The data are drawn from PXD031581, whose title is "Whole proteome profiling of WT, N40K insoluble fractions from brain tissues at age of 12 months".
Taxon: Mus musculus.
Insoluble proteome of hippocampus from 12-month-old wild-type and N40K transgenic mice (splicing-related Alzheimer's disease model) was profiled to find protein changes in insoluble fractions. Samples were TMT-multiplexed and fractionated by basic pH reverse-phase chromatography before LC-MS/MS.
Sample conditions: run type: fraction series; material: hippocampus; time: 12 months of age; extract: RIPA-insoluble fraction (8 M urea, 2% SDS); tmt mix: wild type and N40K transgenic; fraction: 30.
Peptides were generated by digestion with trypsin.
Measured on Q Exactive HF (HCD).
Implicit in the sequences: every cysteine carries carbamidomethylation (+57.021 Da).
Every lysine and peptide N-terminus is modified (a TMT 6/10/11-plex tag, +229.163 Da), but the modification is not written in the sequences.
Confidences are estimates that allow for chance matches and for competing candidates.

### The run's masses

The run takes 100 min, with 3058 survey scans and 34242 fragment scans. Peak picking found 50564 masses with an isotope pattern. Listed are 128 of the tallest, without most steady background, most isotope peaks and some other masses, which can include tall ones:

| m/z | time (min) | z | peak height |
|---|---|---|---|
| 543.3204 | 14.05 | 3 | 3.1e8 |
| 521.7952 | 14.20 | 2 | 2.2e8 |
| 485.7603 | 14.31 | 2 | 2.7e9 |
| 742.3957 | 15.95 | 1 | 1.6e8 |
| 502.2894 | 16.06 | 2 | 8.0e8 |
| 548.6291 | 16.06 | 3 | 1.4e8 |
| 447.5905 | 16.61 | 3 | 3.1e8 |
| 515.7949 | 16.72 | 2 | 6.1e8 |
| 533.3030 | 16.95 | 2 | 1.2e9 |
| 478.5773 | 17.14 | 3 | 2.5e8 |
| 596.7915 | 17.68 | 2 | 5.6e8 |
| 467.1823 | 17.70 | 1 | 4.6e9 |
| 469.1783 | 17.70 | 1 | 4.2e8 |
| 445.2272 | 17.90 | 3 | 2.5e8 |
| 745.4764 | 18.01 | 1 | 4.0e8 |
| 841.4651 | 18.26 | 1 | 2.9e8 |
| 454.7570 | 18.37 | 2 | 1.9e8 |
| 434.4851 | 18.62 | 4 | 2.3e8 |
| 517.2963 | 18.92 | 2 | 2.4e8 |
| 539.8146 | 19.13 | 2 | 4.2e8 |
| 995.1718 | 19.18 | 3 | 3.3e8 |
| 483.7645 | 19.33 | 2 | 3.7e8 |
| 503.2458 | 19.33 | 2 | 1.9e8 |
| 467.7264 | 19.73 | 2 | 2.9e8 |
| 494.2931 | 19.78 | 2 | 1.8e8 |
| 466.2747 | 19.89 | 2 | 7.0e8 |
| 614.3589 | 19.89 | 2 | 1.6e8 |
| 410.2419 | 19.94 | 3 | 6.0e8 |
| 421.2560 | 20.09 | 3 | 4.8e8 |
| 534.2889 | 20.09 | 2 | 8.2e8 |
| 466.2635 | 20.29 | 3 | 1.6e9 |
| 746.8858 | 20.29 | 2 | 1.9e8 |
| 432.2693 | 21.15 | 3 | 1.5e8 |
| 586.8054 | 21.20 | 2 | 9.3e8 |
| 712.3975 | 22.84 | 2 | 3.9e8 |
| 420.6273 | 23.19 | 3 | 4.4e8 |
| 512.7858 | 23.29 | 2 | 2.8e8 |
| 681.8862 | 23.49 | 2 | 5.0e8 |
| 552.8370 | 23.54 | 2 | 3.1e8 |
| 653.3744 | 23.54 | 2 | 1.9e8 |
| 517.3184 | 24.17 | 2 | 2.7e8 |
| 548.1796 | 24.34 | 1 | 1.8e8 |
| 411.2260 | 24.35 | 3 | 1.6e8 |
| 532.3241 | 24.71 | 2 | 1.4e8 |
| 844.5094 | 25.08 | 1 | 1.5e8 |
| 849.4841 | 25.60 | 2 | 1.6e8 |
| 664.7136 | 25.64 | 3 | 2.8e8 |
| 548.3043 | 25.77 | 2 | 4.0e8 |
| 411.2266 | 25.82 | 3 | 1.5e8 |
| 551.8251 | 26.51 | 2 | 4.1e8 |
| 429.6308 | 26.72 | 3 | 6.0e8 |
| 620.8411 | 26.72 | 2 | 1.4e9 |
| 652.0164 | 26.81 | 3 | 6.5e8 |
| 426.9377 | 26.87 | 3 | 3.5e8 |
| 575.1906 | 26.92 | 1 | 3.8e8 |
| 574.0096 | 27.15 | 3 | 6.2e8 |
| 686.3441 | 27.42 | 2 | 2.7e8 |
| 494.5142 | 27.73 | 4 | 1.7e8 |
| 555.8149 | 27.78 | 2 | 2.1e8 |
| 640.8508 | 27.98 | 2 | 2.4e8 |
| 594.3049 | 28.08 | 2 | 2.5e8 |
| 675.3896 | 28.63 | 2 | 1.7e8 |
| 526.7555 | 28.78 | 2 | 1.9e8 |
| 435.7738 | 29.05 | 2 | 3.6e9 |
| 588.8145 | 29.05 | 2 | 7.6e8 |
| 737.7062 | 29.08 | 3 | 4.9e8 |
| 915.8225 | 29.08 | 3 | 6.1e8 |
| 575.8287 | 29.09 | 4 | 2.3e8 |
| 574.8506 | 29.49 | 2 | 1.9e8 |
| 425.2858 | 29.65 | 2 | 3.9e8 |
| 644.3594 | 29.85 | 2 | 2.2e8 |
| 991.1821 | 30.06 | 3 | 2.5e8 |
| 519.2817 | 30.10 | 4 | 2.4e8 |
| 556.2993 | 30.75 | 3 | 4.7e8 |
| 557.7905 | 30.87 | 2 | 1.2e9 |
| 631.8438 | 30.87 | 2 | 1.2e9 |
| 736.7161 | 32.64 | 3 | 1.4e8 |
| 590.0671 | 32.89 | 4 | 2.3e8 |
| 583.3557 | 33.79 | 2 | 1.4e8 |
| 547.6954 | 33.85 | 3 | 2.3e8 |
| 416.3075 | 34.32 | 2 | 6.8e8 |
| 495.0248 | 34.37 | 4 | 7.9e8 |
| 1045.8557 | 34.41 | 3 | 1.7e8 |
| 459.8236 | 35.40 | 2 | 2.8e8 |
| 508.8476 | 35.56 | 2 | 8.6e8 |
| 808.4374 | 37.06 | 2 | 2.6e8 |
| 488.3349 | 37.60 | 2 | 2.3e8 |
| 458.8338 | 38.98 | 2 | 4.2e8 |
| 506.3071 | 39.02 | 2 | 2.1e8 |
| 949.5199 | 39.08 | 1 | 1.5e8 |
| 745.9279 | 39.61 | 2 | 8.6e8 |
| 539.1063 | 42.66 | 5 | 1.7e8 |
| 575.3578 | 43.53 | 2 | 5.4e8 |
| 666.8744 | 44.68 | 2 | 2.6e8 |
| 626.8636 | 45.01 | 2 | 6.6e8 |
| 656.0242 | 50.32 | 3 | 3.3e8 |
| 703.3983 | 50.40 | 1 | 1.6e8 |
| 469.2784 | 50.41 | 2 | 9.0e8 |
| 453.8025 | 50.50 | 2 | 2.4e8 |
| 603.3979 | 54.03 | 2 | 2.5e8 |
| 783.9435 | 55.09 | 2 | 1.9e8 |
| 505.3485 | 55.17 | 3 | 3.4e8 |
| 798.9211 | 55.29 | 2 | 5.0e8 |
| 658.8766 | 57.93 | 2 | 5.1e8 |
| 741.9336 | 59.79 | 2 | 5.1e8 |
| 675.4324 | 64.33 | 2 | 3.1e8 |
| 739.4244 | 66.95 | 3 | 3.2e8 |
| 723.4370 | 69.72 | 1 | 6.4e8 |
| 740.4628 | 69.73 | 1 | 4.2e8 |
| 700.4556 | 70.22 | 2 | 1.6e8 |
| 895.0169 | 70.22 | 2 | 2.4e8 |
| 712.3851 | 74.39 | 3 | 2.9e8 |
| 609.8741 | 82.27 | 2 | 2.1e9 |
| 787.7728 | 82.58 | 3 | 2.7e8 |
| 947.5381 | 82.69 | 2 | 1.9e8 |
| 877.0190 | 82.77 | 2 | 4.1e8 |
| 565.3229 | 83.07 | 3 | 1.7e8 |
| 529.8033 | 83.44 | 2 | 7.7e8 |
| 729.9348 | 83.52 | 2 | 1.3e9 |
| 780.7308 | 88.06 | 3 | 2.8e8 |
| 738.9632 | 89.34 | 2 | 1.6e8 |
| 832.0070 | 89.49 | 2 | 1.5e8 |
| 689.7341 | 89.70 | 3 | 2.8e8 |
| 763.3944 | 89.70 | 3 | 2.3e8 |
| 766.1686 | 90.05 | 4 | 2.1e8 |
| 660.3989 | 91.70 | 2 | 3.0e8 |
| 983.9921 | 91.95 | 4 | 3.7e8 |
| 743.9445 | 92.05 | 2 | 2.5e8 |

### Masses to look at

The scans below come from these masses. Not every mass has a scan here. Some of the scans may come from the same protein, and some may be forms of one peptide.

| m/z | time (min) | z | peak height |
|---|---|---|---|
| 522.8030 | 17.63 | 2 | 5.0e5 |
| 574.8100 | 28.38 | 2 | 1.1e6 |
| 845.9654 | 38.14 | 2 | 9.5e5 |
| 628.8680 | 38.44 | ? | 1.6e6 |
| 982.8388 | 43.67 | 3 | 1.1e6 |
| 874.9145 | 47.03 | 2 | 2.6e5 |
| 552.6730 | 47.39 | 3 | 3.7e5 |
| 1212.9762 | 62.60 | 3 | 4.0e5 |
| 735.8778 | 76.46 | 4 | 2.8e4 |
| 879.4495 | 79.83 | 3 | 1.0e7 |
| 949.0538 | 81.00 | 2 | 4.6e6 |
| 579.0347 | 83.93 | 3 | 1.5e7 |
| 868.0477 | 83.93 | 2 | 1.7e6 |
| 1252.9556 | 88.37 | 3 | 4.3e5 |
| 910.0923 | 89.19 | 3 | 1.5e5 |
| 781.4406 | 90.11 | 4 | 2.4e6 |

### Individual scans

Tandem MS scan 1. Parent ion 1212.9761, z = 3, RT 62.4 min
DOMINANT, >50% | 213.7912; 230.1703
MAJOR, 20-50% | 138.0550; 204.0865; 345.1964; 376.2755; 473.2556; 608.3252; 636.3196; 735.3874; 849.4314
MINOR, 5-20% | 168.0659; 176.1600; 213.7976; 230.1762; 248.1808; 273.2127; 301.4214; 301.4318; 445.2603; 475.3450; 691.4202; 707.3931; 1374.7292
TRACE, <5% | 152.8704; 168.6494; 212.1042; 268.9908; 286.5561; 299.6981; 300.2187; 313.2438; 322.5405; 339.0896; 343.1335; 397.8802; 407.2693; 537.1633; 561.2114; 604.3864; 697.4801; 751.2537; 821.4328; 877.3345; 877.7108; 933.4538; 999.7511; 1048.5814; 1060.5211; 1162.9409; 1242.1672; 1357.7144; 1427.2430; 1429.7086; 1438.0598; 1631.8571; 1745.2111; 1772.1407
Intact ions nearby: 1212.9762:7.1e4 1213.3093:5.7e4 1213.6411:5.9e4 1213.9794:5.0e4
Best match: DQYVNPNSQTTLGQEKPSEQEISEVK selected as M+1
Probability correct: 90%
Protein: Brefeldin A-inhibited guanine nucleotide-exchange protein 1 (Arfgef1, G3X9K3)
What each peak is:
y1: 376.28
y2: 475.35
y3: 604.39
y4: 691.42
y10: 1374.73
b1: 345.20
b2: 473.26
b3: 636.32
b4: 735.39
b5: 849.43
b7: 1060.52
y10-NH3: 1357.71
a2: 445.26
a3: 608.33
a4: 707.39
a5: 821.43
internal NP: 212.10
whole tag: 230.17

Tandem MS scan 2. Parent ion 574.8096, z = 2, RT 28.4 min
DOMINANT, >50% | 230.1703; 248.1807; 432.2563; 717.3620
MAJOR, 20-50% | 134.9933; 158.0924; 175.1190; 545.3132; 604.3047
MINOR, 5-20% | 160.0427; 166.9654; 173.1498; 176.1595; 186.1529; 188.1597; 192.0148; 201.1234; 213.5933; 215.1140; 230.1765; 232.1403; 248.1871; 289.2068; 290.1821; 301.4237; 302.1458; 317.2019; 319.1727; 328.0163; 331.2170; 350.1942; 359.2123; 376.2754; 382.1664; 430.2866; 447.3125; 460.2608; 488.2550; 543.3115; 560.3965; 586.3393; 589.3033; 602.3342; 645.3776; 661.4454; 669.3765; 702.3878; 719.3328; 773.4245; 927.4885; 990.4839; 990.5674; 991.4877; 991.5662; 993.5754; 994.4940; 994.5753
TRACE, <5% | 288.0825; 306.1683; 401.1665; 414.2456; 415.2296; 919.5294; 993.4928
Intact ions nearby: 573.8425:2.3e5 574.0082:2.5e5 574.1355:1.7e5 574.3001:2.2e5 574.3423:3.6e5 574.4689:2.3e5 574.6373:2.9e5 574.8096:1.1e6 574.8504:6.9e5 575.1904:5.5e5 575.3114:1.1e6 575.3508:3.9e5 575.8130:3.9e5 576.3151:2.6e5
Best match: SLDGDLSGR
Probability correct: 99%
Protein: Creatine kinase B-type (Ckb, Q04447)
What each peak is:
y1: 175.12
y2: 232.14
y3: 319.17
y4: 432.26
y6: 604.30
y7: 719.33
b1: 317.20
b2: 430.29
b3: 545.31
b4: 602.33
b5: 717.36
y1-NH3: 158.09
y2-NH3: 215.11
y3-NH3: 302.15
y4-H2O: 414.25
y4-NH3: 415.23
a1: 289.21
internal DGD: 288.08
internal LDGD: 401.17
whole tag: 230.17

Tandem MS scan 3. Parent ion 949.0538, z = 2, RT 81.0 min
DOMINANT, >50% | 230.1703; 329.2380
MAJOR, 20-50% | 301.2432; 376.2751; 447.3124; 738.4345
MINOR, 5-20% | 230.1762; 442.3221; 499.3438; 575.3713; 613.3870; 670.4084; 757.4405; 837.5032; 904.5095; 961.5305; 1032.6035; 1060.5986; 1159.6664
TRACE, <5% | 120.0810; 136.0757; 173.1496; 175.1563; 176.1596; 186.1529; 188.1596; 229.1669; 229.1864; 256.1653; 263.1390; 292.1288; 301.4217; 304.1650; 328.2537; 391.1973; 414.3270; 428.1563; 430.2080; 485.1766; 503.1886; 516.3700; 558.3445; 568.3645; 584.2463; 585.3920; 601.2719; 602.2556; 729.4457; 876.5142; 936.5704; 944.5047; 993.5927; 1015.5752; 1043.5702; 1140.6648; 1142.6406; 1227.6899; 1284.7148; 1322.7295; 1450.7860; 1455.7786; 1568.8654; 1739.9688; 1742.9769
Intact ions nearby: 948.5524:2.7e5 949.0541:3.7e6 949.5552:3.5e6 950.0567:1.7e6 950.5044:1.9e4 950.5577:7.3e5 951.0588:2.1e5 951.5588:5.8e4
Best match: VIGNGSFGVVYQAK
Probability correct: 99%
Protein: Glycogen synthase kinase-3 beta (Gsk3b, Q9WV60)
What each peak is:
y1: 376.28
y2: 447.31
y3: 575.37
y4: 738.43
y5: 837.50
y6: 936.57
y7: 993.59
y8: 1140.66
y9: 1227.69
y10: 1284.71
y12: 1455.78
y13: 1568.87
b1: 329.24
b2: 442.32
b3: 499.34
b4: 613.39
b5: 670.41
b6: 757.44
b7: 904.51
b8: 961.53
b9: 1060.60
b10: 1159.67
b11: 1322.73
b12: 1450.79
y3-NH3: 558.34
b8-NH3: 944.50
b9-NH3: 1043.57
b10-NH3: 1142.64
a1: 301.24
a2: 414.33
a4: 585.39
a6: 729.45
a7: 876.51
a9: 1032.60
internal GVV: 256.17
internal VY: 263.14
internal YQ: 292.13
internal FGV: 304.17
internal VYQ: 391.20
imm F: 120.08
imm Y: 136.08
whole tag: 230.17

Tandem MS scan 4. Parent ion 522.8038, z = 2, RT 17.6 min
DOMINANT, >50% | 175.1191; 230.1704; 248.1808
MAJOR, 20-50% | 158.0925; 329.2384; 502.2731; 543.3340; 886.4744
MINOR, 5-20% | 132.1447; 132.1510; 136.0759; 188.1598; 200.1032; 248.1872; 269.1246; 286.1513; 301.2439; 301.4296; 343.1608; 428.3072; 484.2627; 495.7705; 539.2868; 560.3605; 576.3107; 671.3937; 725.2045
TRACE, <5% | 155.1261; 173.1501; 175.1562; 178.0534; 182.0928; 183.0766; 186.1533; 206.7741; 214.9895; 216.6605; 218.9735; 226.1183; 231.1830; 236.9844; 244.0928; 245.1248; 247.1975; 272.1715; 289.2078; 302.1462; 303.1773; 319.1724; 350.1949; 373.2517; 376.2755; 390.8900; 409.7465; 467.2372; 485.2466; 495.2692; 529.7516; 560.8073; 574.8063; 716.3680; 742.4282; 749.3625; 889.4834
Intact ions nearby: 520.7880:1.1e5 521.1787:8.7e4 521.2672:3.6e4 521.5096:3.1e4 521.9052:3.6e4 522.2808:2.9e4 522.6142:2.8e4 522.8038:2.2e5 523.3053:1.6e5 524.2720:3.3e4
Best match: VVDQAQR
Probability correct: 99%
Protein: Actin-related protein 3B (Actr3b, Q641P0)
What each peak is:
y1: 175.12
y2: 303.18
y4: 502.27
y6: 716.37
b1: 329.24
b2: 428.31
b3: 543.33
b4: 671.39
b5: 742.43
y1-NH3: 158.09
y2-NH3: 286.15
y4-H2O: 484.26
y4-NH3: 485.25
a1: 301.24
internal QA: 200.10
internal DQ: 244.09
internal VDQ: 343.16
whole tag: 230.17

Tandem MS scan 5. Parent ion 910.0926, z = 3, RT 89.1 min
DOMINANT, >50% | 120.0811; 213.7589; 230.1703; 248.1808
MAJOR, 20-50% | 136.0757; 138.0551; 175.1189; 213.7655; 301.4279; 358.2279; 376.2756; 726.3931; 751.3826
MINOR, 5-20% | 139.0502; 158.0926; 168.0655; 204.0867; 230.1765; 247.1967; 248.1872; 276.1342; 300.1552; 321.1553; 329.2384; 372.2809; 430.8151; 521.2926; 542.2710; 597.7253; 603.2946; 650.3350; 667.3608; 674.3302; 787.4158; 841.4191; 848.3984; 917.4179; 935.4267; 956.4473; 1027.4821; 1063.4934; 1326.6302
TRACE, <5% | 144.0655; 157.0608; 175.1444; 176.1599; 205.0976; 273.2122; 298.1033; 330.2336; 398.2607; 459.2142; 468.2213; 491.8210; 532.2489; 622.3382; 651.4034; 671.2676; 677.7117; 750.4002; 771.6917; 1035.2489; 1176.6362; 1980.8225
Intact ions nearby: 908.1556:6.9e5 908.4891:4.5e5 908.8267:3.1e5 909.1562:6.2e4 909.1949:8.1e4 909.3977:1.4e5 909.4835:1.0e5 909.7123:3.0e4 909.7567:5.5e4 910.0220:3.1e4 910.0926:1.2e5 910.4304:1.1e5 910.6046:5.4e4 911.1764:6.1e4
Best match: QYEM(ox)DSQFQGELADDLAGFYR
Probability correct: 90%
Protein: Aminopeptidase N (Anpep, P97449)
What each peak is:
y1: 175.12
y4: 542.27
y6: 726.39
y7: 841.42
y8: 956.45
y9: 1027.48
y12: 1326.63
b1: 358.23
b2: 521.29
b3: 650.34
y1-NH3: 158.09
y2-NH3: 321.16
y3-NH3: 468.22
b5-CH4SO: 848.40
b6-CH4SO: 935.43
b7-CH4SO: 1063.49
a1: 330.23
a3: 622.34
internal AGF: 276.13
internal GEL: 300.16
imm F: 120.08
imm Y: 136.08
whole tag: 230.17

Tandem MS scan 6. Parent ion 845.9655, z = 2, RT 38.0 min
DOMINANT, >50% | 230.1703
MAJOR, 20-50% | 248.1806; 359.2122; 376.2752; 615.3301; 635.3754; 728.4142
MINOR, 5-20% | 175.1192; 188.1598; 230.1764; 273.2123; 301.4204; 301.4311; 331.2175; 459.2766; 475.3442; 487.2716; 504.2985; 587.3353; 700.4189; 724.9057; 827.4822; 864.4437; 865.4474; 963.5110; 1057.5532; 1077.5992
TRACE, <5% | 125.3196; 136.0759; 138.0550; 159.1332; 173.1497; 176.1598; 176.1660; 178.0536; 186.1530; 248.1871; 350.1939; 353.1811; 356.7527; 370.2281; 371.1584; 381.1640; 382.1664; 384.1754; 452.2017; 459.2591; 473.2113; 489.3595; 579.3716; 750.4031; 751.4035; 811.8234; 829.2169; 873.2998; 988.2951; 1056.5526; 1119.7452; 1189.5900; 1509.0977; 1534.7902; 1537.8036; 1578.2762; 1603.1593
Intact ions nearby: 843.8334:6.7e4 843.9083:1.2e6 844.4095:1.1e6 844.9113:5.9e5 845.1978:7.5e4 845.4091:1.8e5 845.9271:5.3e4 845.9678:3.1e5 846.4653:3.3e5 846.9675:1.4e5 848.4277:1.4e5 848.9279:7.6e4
Best match: EQQLVNDCVK
Probability correct: 99%
Protein: Trafficking kinesin-binding protein 1 (Trak1, Q6PD31)
What each peak is:
y1: 376.28
y2: 475.34
y3: 635.38
y4: 750.40
y5: 864.44
y6: 963.51
b1: 359.21
b2: 487.27
b3: 615.33
b4: 728.41
b5: 827.48
b7: 1056.55
a1: 331.22
a2: 459.28
a3: 587.34
a4: 700.42
whole tag: 230.17
y5 isotope: 865.45

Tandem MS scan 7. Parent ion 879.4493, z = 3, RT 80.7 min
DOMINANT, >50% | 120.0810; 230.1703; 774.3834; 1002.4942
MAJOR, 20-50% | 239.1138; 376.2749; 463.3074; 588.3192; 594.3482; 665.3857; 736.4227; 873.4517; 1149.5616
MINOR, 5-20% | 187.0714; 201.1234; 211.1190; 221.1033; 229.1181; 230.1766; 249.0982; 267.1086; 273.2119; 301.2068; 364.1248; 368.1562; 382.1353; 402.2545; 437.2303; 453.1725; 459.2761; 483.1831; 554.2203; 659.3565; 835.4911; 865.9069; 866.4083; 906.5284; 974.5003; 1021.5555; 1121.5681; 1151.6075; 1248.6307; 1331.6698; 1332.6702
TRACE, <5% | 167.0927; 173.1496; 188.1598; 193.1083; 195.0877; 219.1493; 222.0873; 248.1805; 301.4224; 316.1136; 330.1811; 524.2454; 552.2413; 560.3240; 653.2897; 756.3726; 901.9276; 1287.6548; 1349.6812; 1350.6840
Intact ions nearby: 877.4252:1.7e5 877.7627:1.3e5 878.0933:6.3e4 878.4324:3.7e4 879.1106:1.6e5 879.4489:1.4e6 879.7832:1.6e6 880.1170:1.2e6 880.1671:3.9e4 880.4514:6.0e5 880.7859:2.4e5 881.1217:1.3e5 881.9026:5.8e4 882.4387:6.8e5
Best match: ATGEADVEFVTHEDAVAAMSK
Probability correct: 99%
Protein: Heterogeneous nuclear ribonucleoprotein H3 (Hnrnph3, D3Z3N4)
What each peak is:
y1: 376.27
y2: 463.31
y3: 594.35
y4: 665.39
y5: 736.42
y6: 835.49
y7: 906.53
y8: 1021.56
y10: 1287.65
b1: 301.21
b2: 402.25
b3: 459.28
b4: 588.32
b5: 659.36
b6: 774.38
b7: 873.45
b8: 1002.49
b9: 1149.56
b10: 1248.63
b11: 1349.68
b14++: 865.91
b6-H2O: 756.37
b11-H2O: 1331.67
a1: 273.21
a4: 560.32
a8: 974.50
a9: 1121.57
internal GE: 187.07
internal VT: 201.12
internal TH-CO: 211.12
internal TH-H2O: 221.10
internal VE: 229.12
internal TH: 239.11
internal HE-H2O: 249.10
internal HE: 267.11
internal EAD: 316.11
internal HED-H2O: 364.12
internal THE: 368.16
internal HED: 382.14
internal HEDA: 453.17
internal THED: 483.18
imm F: 120.08
whole tag: 230.17
b14++ isotope: 866.41
b11-H2O isotope: 1332.67
b11 isotope: 1350.68

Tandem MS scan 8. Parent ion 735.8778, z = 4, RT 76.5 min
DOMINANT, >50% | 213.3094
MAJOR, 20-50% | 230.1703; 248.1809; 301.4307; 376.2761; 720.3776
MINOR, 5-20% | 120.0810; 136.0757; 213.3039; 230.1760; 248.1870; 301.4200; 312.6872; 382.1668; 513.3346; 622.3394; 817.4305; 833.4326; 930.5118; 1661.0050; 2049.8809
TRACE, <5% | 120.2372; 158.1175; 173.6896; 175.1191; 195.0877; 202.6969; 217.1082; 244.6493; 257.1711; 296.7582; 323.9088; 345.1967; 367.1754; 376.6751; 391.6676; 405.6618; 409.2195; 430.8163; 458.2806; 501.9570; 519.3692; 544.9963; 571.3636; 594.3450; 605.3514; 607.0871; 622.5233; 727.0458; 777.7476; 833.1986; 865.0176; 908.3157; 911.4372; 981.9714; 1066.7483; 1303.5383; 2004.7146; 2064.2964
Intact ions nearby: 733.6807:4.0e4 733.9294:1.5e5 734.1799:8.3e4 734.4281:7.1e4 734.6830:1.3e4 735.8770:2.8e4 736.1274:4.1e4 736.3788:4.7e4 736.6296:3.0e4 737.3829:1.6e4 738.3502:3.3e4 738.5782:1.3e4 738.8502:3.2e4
Best match: DLFDPIIEERHGGYQPSDEHK
Probability correct: 90%
Protein: Creatine kinase B-type (Ckb, Q04447)
What each peak is:
y1: 376.28
y2: 513.33
y2++: 257.17
b1: 345.20
b2: 458.28
b3: 605.35
b4: 720.38
b5: 817.43
b6: 930.51
y3-H2O++: 312.69
imm F: 120.08
imm Y: 136.08
whole tag: 230.17

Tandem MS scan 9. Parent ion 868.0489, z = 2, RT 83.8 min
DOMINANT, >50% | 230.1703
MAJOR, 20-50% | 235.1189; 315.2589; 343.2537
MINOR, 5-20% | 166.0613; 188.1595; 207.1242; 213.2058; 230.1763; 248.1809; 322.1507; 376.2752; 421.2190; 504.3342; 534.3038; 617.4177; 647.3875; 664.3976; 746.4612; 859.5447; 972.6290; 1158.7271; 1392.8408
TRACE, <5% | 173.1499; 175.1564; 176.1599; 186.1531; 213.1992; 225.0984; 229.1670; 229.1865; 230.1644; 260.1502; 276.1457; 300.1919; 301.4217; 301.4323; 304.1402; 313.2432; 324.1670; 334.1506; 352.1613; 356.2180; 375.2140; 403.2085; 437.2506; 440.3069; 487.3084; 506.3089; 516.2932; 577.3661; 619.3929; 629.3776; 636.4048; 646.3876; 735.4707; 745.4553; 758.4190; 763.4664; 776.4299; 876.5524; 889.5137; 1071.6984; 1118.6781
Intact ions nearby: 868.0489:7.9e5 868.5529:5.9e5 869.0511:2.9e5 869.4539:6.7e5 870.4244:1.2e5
Best match: LPHSVLLEIQK
Probability correct: 99%
Protein: Phosphoserine aminotransferase (Psat1, Q99K85)
What each peak is:
y1: 376.28
y2: 504.33
y3: 617.42
y4: 746.46
y5: 859.54
y6: 972.63
y7: 1071.70
y8: 1158.73
y10: 1392.84
b1: 343.25
b2: 440.31
b3: 577.37
b4: 664.40
b5: 763.47
b6: 876.55
b8: 1118.68
y2-NH3: 487.31
b4-H2O: 646.39
b5-H2O: 745.46
a1: 315.26
a4: 636.40
a5: 735.47
internal SVL: 300.19
internal PHS-H2O: 304.14
internal PHS: 322.15
internal HSV: 324.17
internal LLE: 356.22
internal PHSV: 421.22
internal HSVL: 437.25
internal PHSVL: 534.30
internal PHSVLL: 647.39
whole tag: 230.17

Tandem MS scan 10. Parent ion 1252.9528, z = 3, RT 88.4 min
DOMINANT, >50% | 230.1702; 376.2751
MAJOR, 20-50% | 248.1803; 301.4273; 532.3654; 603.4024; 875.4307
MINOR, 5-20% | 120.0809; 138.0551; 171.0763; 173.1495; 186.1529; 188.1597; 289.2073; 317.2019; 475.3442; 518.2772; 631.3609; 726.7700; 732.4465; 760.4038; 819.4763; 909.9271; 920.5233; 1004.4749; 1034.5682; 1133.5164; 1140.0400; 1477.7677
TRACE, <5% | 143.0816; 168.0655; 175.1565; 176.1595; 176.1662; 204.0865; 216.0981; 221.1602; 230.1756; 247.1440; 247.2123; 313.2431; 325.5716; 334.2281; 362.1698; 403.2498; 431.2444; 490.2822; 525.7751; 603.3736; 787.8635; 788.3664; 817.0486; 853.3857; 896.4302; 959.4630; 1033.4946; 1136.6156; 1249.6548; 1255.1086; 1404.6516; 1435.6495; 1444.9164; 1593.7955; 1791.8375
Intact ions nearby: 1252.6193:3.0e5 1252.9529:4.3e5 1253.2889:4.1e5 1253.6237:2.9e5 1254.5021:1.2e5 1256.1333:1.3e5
Best match: SNSLEDEEGRGGNMLVFVDVENTNTSEAGVK selected as M+1
Probability correct: 99%
Protein: Trafficking protein particle complex 8 (Trappc8, A0A286YCX6)
What each peak is:
y1: 376.28
y2: 475.34
y3: 532.37
y4: 603.40
y5: 732.45
y6: 819.48
y7: 920.52
y8: 1034.57
y10: 1249.65
y12: 1477.77
b1: 317.20
b2: 431.24
b3: 518.28
b4: 631.36
b5: 760.40
b6: 875.43
b7: 1004.47
b8: 1133.52
b13++: 787.86
b14++: 853.39
b15++: 909.93
b16++: 959.46
b19++: 1140.04
a1: 289.21
a2: 403.25
a3: 490.28
internal NT: 216.10
internal VF: 247.14
internal FVD: 362.17
imm F: 120.08
whole tag: 230.17
b13++ isotope: 788.37

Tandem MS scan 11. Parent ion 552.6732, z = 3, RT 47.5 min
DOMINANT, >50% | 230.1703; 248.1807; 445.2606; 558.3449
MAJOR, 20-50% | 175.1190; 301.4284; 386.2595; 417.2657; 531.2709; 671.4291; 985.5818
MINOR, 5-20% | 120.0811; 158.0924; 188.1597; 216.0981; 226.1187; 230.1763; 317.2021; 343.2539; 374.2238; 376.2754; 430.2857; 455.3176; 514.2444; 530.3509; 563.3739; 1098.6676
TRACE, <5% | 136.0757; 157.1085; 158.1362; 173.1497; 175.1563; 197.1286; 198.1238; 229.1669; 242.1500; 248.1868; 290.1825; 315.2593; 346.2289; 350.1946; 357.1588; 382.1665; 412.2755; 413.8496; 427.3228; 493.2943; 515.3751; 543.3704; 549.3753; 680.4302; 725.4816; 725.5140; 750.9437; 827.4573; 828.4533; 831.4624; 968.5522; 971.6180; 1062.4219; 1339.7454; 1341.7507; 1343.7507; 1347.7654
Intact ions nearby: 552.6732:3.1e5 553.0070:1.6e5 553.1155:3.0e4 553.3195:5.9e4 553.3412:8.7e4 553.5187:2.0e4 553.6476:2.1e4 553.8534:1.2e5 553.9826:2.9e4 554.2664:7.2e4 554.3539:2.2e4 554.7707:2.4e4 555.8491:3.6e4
Best match: SGALLPKPQMR
Probability correct: 99%
Protein: Cytochrome c oxidase subunit 6C (Cox6c, Q9CPQ1)
What each peak is:
y1: 175.12
y4: 531.27
y6: 985.58
y6++: 493.29
y7: 1098.67
b1: 317.20
b2: 374.22
b3: 445.26
b4: 558.34
b5: 671.43
b7++: 563.37
y1-H2O: 157.11
y1-NH3: 158.09
y4-NH3: 514.24
y6-NH3: 968.55
a2: 346.23
a3: 417.27
a4: 530.35
internal PQ-CO: 198.12
internal PQ: 226.12
internal GAL: 242.15
internal PQM: 357.16
internal PK-CO: 427.32
internal PK: 455.32
internal PKPQ: 680.43
whole tag: 230.17

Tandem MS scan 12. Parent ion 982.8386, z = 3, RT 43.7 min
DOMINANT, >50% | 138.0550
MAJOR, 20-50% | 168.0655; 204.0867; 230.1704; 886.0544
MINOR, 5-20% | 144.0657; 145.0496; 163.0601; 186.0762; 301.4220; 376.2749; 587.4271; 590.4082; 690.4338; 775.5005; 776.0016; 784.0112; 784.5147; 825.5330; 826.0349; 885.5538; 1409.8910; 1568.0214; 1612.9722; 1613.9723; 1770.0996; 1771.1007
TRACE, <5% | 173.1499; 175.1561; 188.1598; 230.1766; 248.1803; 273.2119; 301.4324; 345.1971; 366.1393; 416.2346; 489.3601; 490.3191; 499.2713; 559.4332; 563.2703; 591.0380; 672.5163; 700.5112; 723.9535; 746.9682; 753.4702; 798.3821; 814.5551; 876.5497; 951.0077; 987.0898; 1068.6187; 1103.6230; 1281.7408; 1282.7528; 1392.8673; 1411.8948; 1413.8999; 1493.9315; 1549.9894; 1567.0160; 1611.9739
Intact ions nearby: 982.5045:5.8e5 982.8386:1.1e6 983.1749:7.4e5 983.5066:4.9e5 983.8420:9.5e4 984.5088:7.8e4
Best match: KLN(HexNAc2Hex6)YTLK selected as M+1
Probability correct: 90%
Protein: Aminopeptidase N (Anpep, P97449)
What each peak is:
y1: 376.27
y2: 489.36
y3: 590.41
y4: 753.47
b1: 587.43
b2: 700.51
b3: 814.56
a1: 559.43
a2: 672.52
oxonium HexNAc fragment: 138.06
oxonium HexNAc fragment: 144.07
oxonium HexNAc-2H2O: 168.07
oxonium HexNAc-H2O: 186.08
oxonium HexNAc: 204.09
oxonium HexHexNAc: 366.14
Y0++: 784.01
Y1++: 885.55
Y2++: 987.09
Y0: 1567.02
Y1: 1770.10
whole tag: 230.17
Y0++ isotope: 784.51
Y1++ isotope: 886.05
Y0 isotope: 1568.02
Y1 isotope: 1771.10

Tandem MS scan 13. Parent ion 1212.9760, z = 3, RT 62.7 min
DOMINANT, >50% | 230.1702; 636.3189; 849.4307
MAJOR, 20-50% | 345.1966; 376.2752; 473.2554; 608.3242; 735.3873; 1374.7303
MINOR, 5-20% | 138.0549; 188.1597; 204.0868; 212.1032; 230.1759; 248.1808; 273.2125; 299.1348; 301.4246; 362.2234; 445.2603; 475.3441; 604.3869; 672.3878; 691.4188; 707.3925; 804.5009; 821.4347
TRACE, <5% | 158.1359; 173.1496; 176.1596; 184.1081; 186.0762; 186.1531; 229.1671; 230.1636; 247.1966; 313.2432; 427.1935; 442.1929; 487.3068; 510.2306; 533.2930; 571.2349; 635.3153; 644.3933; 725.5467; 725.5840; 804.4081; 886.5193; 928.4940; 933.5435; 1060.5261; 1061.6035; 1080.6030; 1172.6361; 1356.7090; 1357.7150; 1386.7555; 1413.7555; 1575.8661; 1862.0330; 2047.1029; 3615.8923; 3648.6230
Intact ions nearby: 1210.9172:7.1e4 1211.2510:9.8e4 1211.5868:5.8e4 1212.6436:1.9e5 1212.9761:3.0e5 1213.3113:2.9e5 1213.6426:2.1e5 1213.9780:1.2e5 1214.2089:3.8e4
Best match: DQYVNPNSQTTLGQEKPSEQEISEVK selected as M+1
Probability correct: 80%
Other possibilities: DQYVNPNSQTTLGQ(deam)EKPSEQEISEVK 15%
Deamidation and a 13C precursor both add about 1 Da.
Protein: Brefeldin A-inhibited guanine nucleotide-exchange protein 1 (Arfgef1, G3X9K3)
What each peak is (top candidate):
y1: 376.28
y2: 475.34
y3: 604.39
y4: 691.42
y5: 804.50
y6: 933.54
y7: 1061.60
y10: 1374.73
b1: 345.20
b2: 473.26
b3: 636.32
b4: 735.39
b5: 849.43
b7: 1060.53
y8-H2O: 1172.64
y10-H2O: 1356.71
y10-NH3: 1357.72
a2: 445.26
a3: 608.32
a4: 707.39
a5: 821.43
internal NP-CO: 184.11
internal NP: 212.10
internal PNS: 299.13
internal PNSQ: 427.19
internal PSEQ: 442.19
internal EK: 487.31
internal PSEQE: 571.23
internal GQEK: 672.39
whole tag: 230.17

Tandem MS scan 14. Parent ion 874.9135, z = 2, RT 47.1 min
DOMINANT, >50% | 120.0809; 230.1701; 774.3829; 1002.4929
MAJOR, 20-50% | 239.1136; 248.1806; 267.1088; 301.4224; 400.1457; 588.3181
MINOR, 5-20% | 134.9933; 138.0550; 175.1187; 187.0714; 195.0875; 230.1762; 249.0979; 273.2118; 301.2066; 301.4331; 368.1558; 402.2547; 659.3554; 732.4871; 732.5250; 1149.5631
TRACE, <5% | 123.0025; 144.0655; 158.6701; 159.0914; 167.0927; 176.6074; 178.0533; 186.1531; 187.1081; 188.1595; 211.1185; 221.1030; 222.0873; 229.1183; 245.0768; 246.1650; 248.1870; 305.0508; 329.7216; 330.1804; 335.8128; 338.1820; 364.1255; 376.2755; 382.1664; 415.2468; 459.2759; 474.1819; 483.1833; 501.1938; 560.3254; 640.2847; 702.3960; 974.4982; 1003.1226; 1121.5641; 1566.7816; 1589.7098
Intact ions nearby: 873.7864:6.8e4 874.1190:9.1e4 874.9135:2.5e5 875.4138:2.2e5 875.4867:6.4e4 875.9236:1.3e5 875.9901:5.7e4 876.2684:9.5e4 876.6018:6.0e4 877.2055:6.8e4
Compared with scan 7, this peptide measures about 887.51 Da lighter. The peaks in common include that scan's b1, b2, b3, b4, b5, b6, b8 and b9. Shifted by that mass: that scan's y10 to 400.15 (y3 here).
Best match: ATGEADVEFVTHED
Probability correct: 99%
Protein: Heterogeneous nuclear ribonucleoprotein H3 (Hnrnph3, D3Z3N4)
What each peak is:
y3: 400.15
y4: 501.19
b1: 301.21
b2: 402.25
b3: 459.28
b4: 588.32
b5: 659.36
b6: 774.38
b8: 1002.49
b9: 1149.56
y2-H2O: 245.08
y4-H2O: 483.18
a1: 273.21
a4: 560.33
a8: 974.50
a9: 1121.56
internal GE: 187.07
internal TH-CO: 211.12
internal TH-H2O: 221.10
internal VE: 229.12
internal TH: 239.11
internal HE-H2O: 249.10
internal HE: 267.11
internal VTH: 338.18
internal THE: 368.16
imm F: 120.08
whole tag: 230.17

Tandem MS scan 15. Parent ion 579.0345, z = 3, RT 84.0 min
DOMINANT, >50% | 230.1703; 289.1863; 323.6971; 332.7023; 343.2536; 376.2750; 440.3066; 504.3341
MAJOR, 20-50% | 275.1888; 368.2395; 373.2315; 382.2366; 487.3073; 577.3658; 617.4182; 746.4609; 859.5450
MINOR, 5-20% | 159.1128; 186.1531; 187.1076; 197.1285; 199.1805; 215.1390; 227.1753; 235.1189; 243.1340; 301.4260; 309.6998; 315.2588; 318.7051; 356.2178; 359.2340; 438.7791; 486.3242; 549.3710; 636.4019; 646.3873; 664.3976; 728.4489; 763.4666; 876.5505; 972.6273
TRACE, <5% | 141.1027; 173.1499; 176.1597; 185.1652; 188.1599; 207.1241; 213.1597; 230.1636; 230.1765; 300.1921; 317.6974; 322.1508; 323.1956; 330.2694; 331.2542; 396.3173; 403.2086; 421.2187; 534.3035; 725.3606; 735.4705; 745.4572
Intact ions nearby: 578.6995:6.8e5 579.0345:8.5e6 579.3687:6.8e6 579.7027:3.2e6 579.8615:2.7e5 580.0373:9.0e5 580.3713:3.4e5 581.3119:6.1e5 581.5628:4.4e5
The same neutral mass as scan 9, in a different charge state and at about the same time. Recurring here: scan 9's b5, b6, y1, y2, y3, y4, y5 and y6.
Best match: LPHSVLLEIQK
Probability correct: 99%
Protein: Phosphoserine aminotransferase (Psat1, Q99K85)
What each peak is:
y1: 376.28
y2: 504.33
y3: 617.42
y4: 746.46
y5: 859.55
y6: 972.63
b1: 343.25
b2: 440.31
b3: 577.37
b3++: 289.19
b4: 664.40
b4++: 332.70
b5: 763.47
b5++: 382.24
b6: 876.55
b6++: 438.78
y2-H2O: 486.32
y2-NH3: 487.31
y4-H2O: 728.45
b4-H2O: 646.39
b4-H2O++: 323.70
b5-H2O: 745.46
b5-H2O++: 373.23
a1: 315.26
a3: 549.37
a4: 636.40
a5: 735.47
internal SV-CO: 159.11
internal VL-CO: 185.17
internal SV: 187.11
internal LL-CO: 199.18
internal PH-CO: 207.12
internal VL: 213.16
internal LE-CO: 215.14
internal LL: 227.18
internal PH: 235.12
internal LE: 243.13
internal SVL: 300.19
internal PHS: 322.15
internal LLE: 356.22
internal PHSV: 421.22
internal PHSVL: 534.30
whole tag: 230.17

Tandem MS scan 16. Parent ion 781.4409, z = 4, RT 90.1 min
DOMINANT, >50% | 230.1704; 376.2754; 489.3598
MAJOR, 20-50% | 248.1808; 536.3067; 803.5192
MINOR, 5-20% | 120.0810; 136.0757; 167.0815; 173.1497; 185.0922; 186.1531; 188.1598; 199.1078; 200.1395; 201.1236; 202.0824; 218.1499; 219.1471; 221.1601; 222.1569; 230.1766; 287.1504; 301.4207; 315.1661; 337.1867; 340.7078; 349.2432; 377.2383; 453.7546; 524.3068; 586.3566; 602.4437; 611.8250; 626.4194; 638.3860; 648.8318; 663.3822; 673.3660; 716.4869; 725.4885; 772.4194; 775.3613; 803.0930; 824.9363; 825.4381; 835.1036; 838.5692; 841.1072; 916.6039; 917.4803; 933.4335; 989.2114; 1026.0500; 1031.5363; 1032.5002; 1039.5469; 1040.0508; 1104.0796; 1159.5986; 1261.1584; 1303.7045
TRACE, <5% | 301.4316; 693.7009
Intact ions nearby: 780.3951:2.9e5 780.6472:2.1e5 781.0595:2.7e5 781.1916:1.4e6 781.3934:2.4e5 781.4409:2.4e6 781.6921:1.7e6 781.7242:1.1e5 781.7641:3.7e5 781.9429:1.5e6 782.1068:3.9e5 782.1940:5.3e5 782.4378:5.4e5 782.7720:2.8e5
Best match: FFRPENTTVSTRPSVEQLSNLIK selected as M+1
Probability correct: 40%
Other possibilities: FFRPENTTVSTRPSVEQ(deam)LSNLIK 40%; FFRPENTTVSTR(cit)PSVEQLSNLIK 10%
Protein: Trafficking protein particle complex 8 (Trappc8, A0A286YCX6)
What each peak is (top candidate):
y1: 376.28
y2: 489.36
y3: 602.44
y4: 716.49
y5: 803.52
y6: 916.60
b1: 377.24
b2: 524.31
b3++: 340.71
b5++: 453.75
b8++: 611.83
b16++: 1039.55
b3-NH3: 663.38
b9-H2O: 1303.70
b12-NH3++: 824.94
a1: 349.24
internal PS-H2O: 167.08
internal PS: 185.09
internal TV: 201.12
internal SN: 202.08
internal LSN: 315.17
imm F: 120.08
whole tag: 230.17
b12-NH3++ isotope: 825.44
b16++ isotope: 1040.05

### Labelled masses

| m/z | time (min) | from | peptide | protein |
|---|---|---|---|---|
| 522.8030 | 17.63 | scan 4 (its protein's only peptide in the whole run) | VVDQAQR | Actr3b (rests on one peptide) |
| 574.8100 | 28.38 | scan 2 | SLDGDLSGR | Ckb |
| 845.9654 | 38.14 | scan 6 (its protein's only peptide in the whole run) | EQQLVNDCVK | Trak1 (rests on one peptide) |
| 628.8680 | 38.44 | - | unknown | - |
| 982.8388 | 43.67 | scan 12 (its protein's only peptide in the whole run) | KLN(HexNAc2Hex6)YTLK selected as M+1 | Anpep (rests on one peptide) |
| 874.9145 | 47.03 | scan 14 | ATGEADVEFVTHED | Hnrnph3 |
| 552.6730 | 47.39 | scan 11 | SGALLPKPQMR | Cox6c |
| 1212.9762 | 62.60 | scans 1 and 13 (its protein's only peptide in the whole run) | DQYVNPNSQTTLGQEKPSEQEISEVK selected as M+1 | Arfgef1 (rests on one peptide) |
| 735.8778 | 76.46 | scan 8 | DLFDPIIEERHGGYQPSDEHK | Ckb |
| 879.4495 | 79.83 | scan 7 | ATGEADVEFVTHEDAVAAMSK | Hnrnph3 |
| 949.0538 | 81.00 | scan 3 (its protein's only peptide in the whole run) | VIGNGSFGVVYQAK | Gsk3b (rests on one peptide) |
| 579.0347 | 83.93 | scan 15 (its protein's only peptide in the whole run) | LPHSVLLEIQK | Psat1 (rests on one peptide) |
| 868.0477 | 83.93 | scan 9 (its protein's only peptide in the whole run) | LPHSVLLEIQK | Psat1 (rests on one peptide) |
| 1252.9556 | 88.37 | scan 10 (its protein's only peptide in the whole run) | SNSLEDEEGRGGNMLVFVDVENTNTSEAGVK selected as M+1 | Trappc8 (rests on one peptide) |
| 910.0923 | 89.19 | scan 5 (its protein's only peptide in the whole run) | QYEM(ox)DSQFQGELADDLAGFYR | Anpep (rests on one peptide) |
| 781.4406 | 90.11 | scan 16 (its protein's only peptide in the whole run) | FFRPENTTVSTRPSVEQLSNLIK selected as M+1 (modification uncertain) | Trappc8 (rests on one peptide) |

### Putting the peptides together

- Scans 2 and 8: 2 peptides of Creatine kinase B-type (Ckb, Q04447). These scans cover residues 87-107 and 164-172 of its 381 residues.
- Scans 5 and 12: 2 peptides of Aminopeptidase N (Anpep, P97449). These scans cover residues 126-132 and 175-195 of its 966 residues.
- Scans 7 and 14: 2 peptides of Heterogeneous nuclear ribonucleoprotein H3 (Hnrnph3, D3Z3N4). These scans cover residues 233-253 of its 346 residues.
- Scans 10 and 16: 2 peptides of Trafficking protein particle complex 8 (Trappc8, A0A286YCX6). These scans cover residues 1088-1118 and 1291-1313 of its 1437 residues.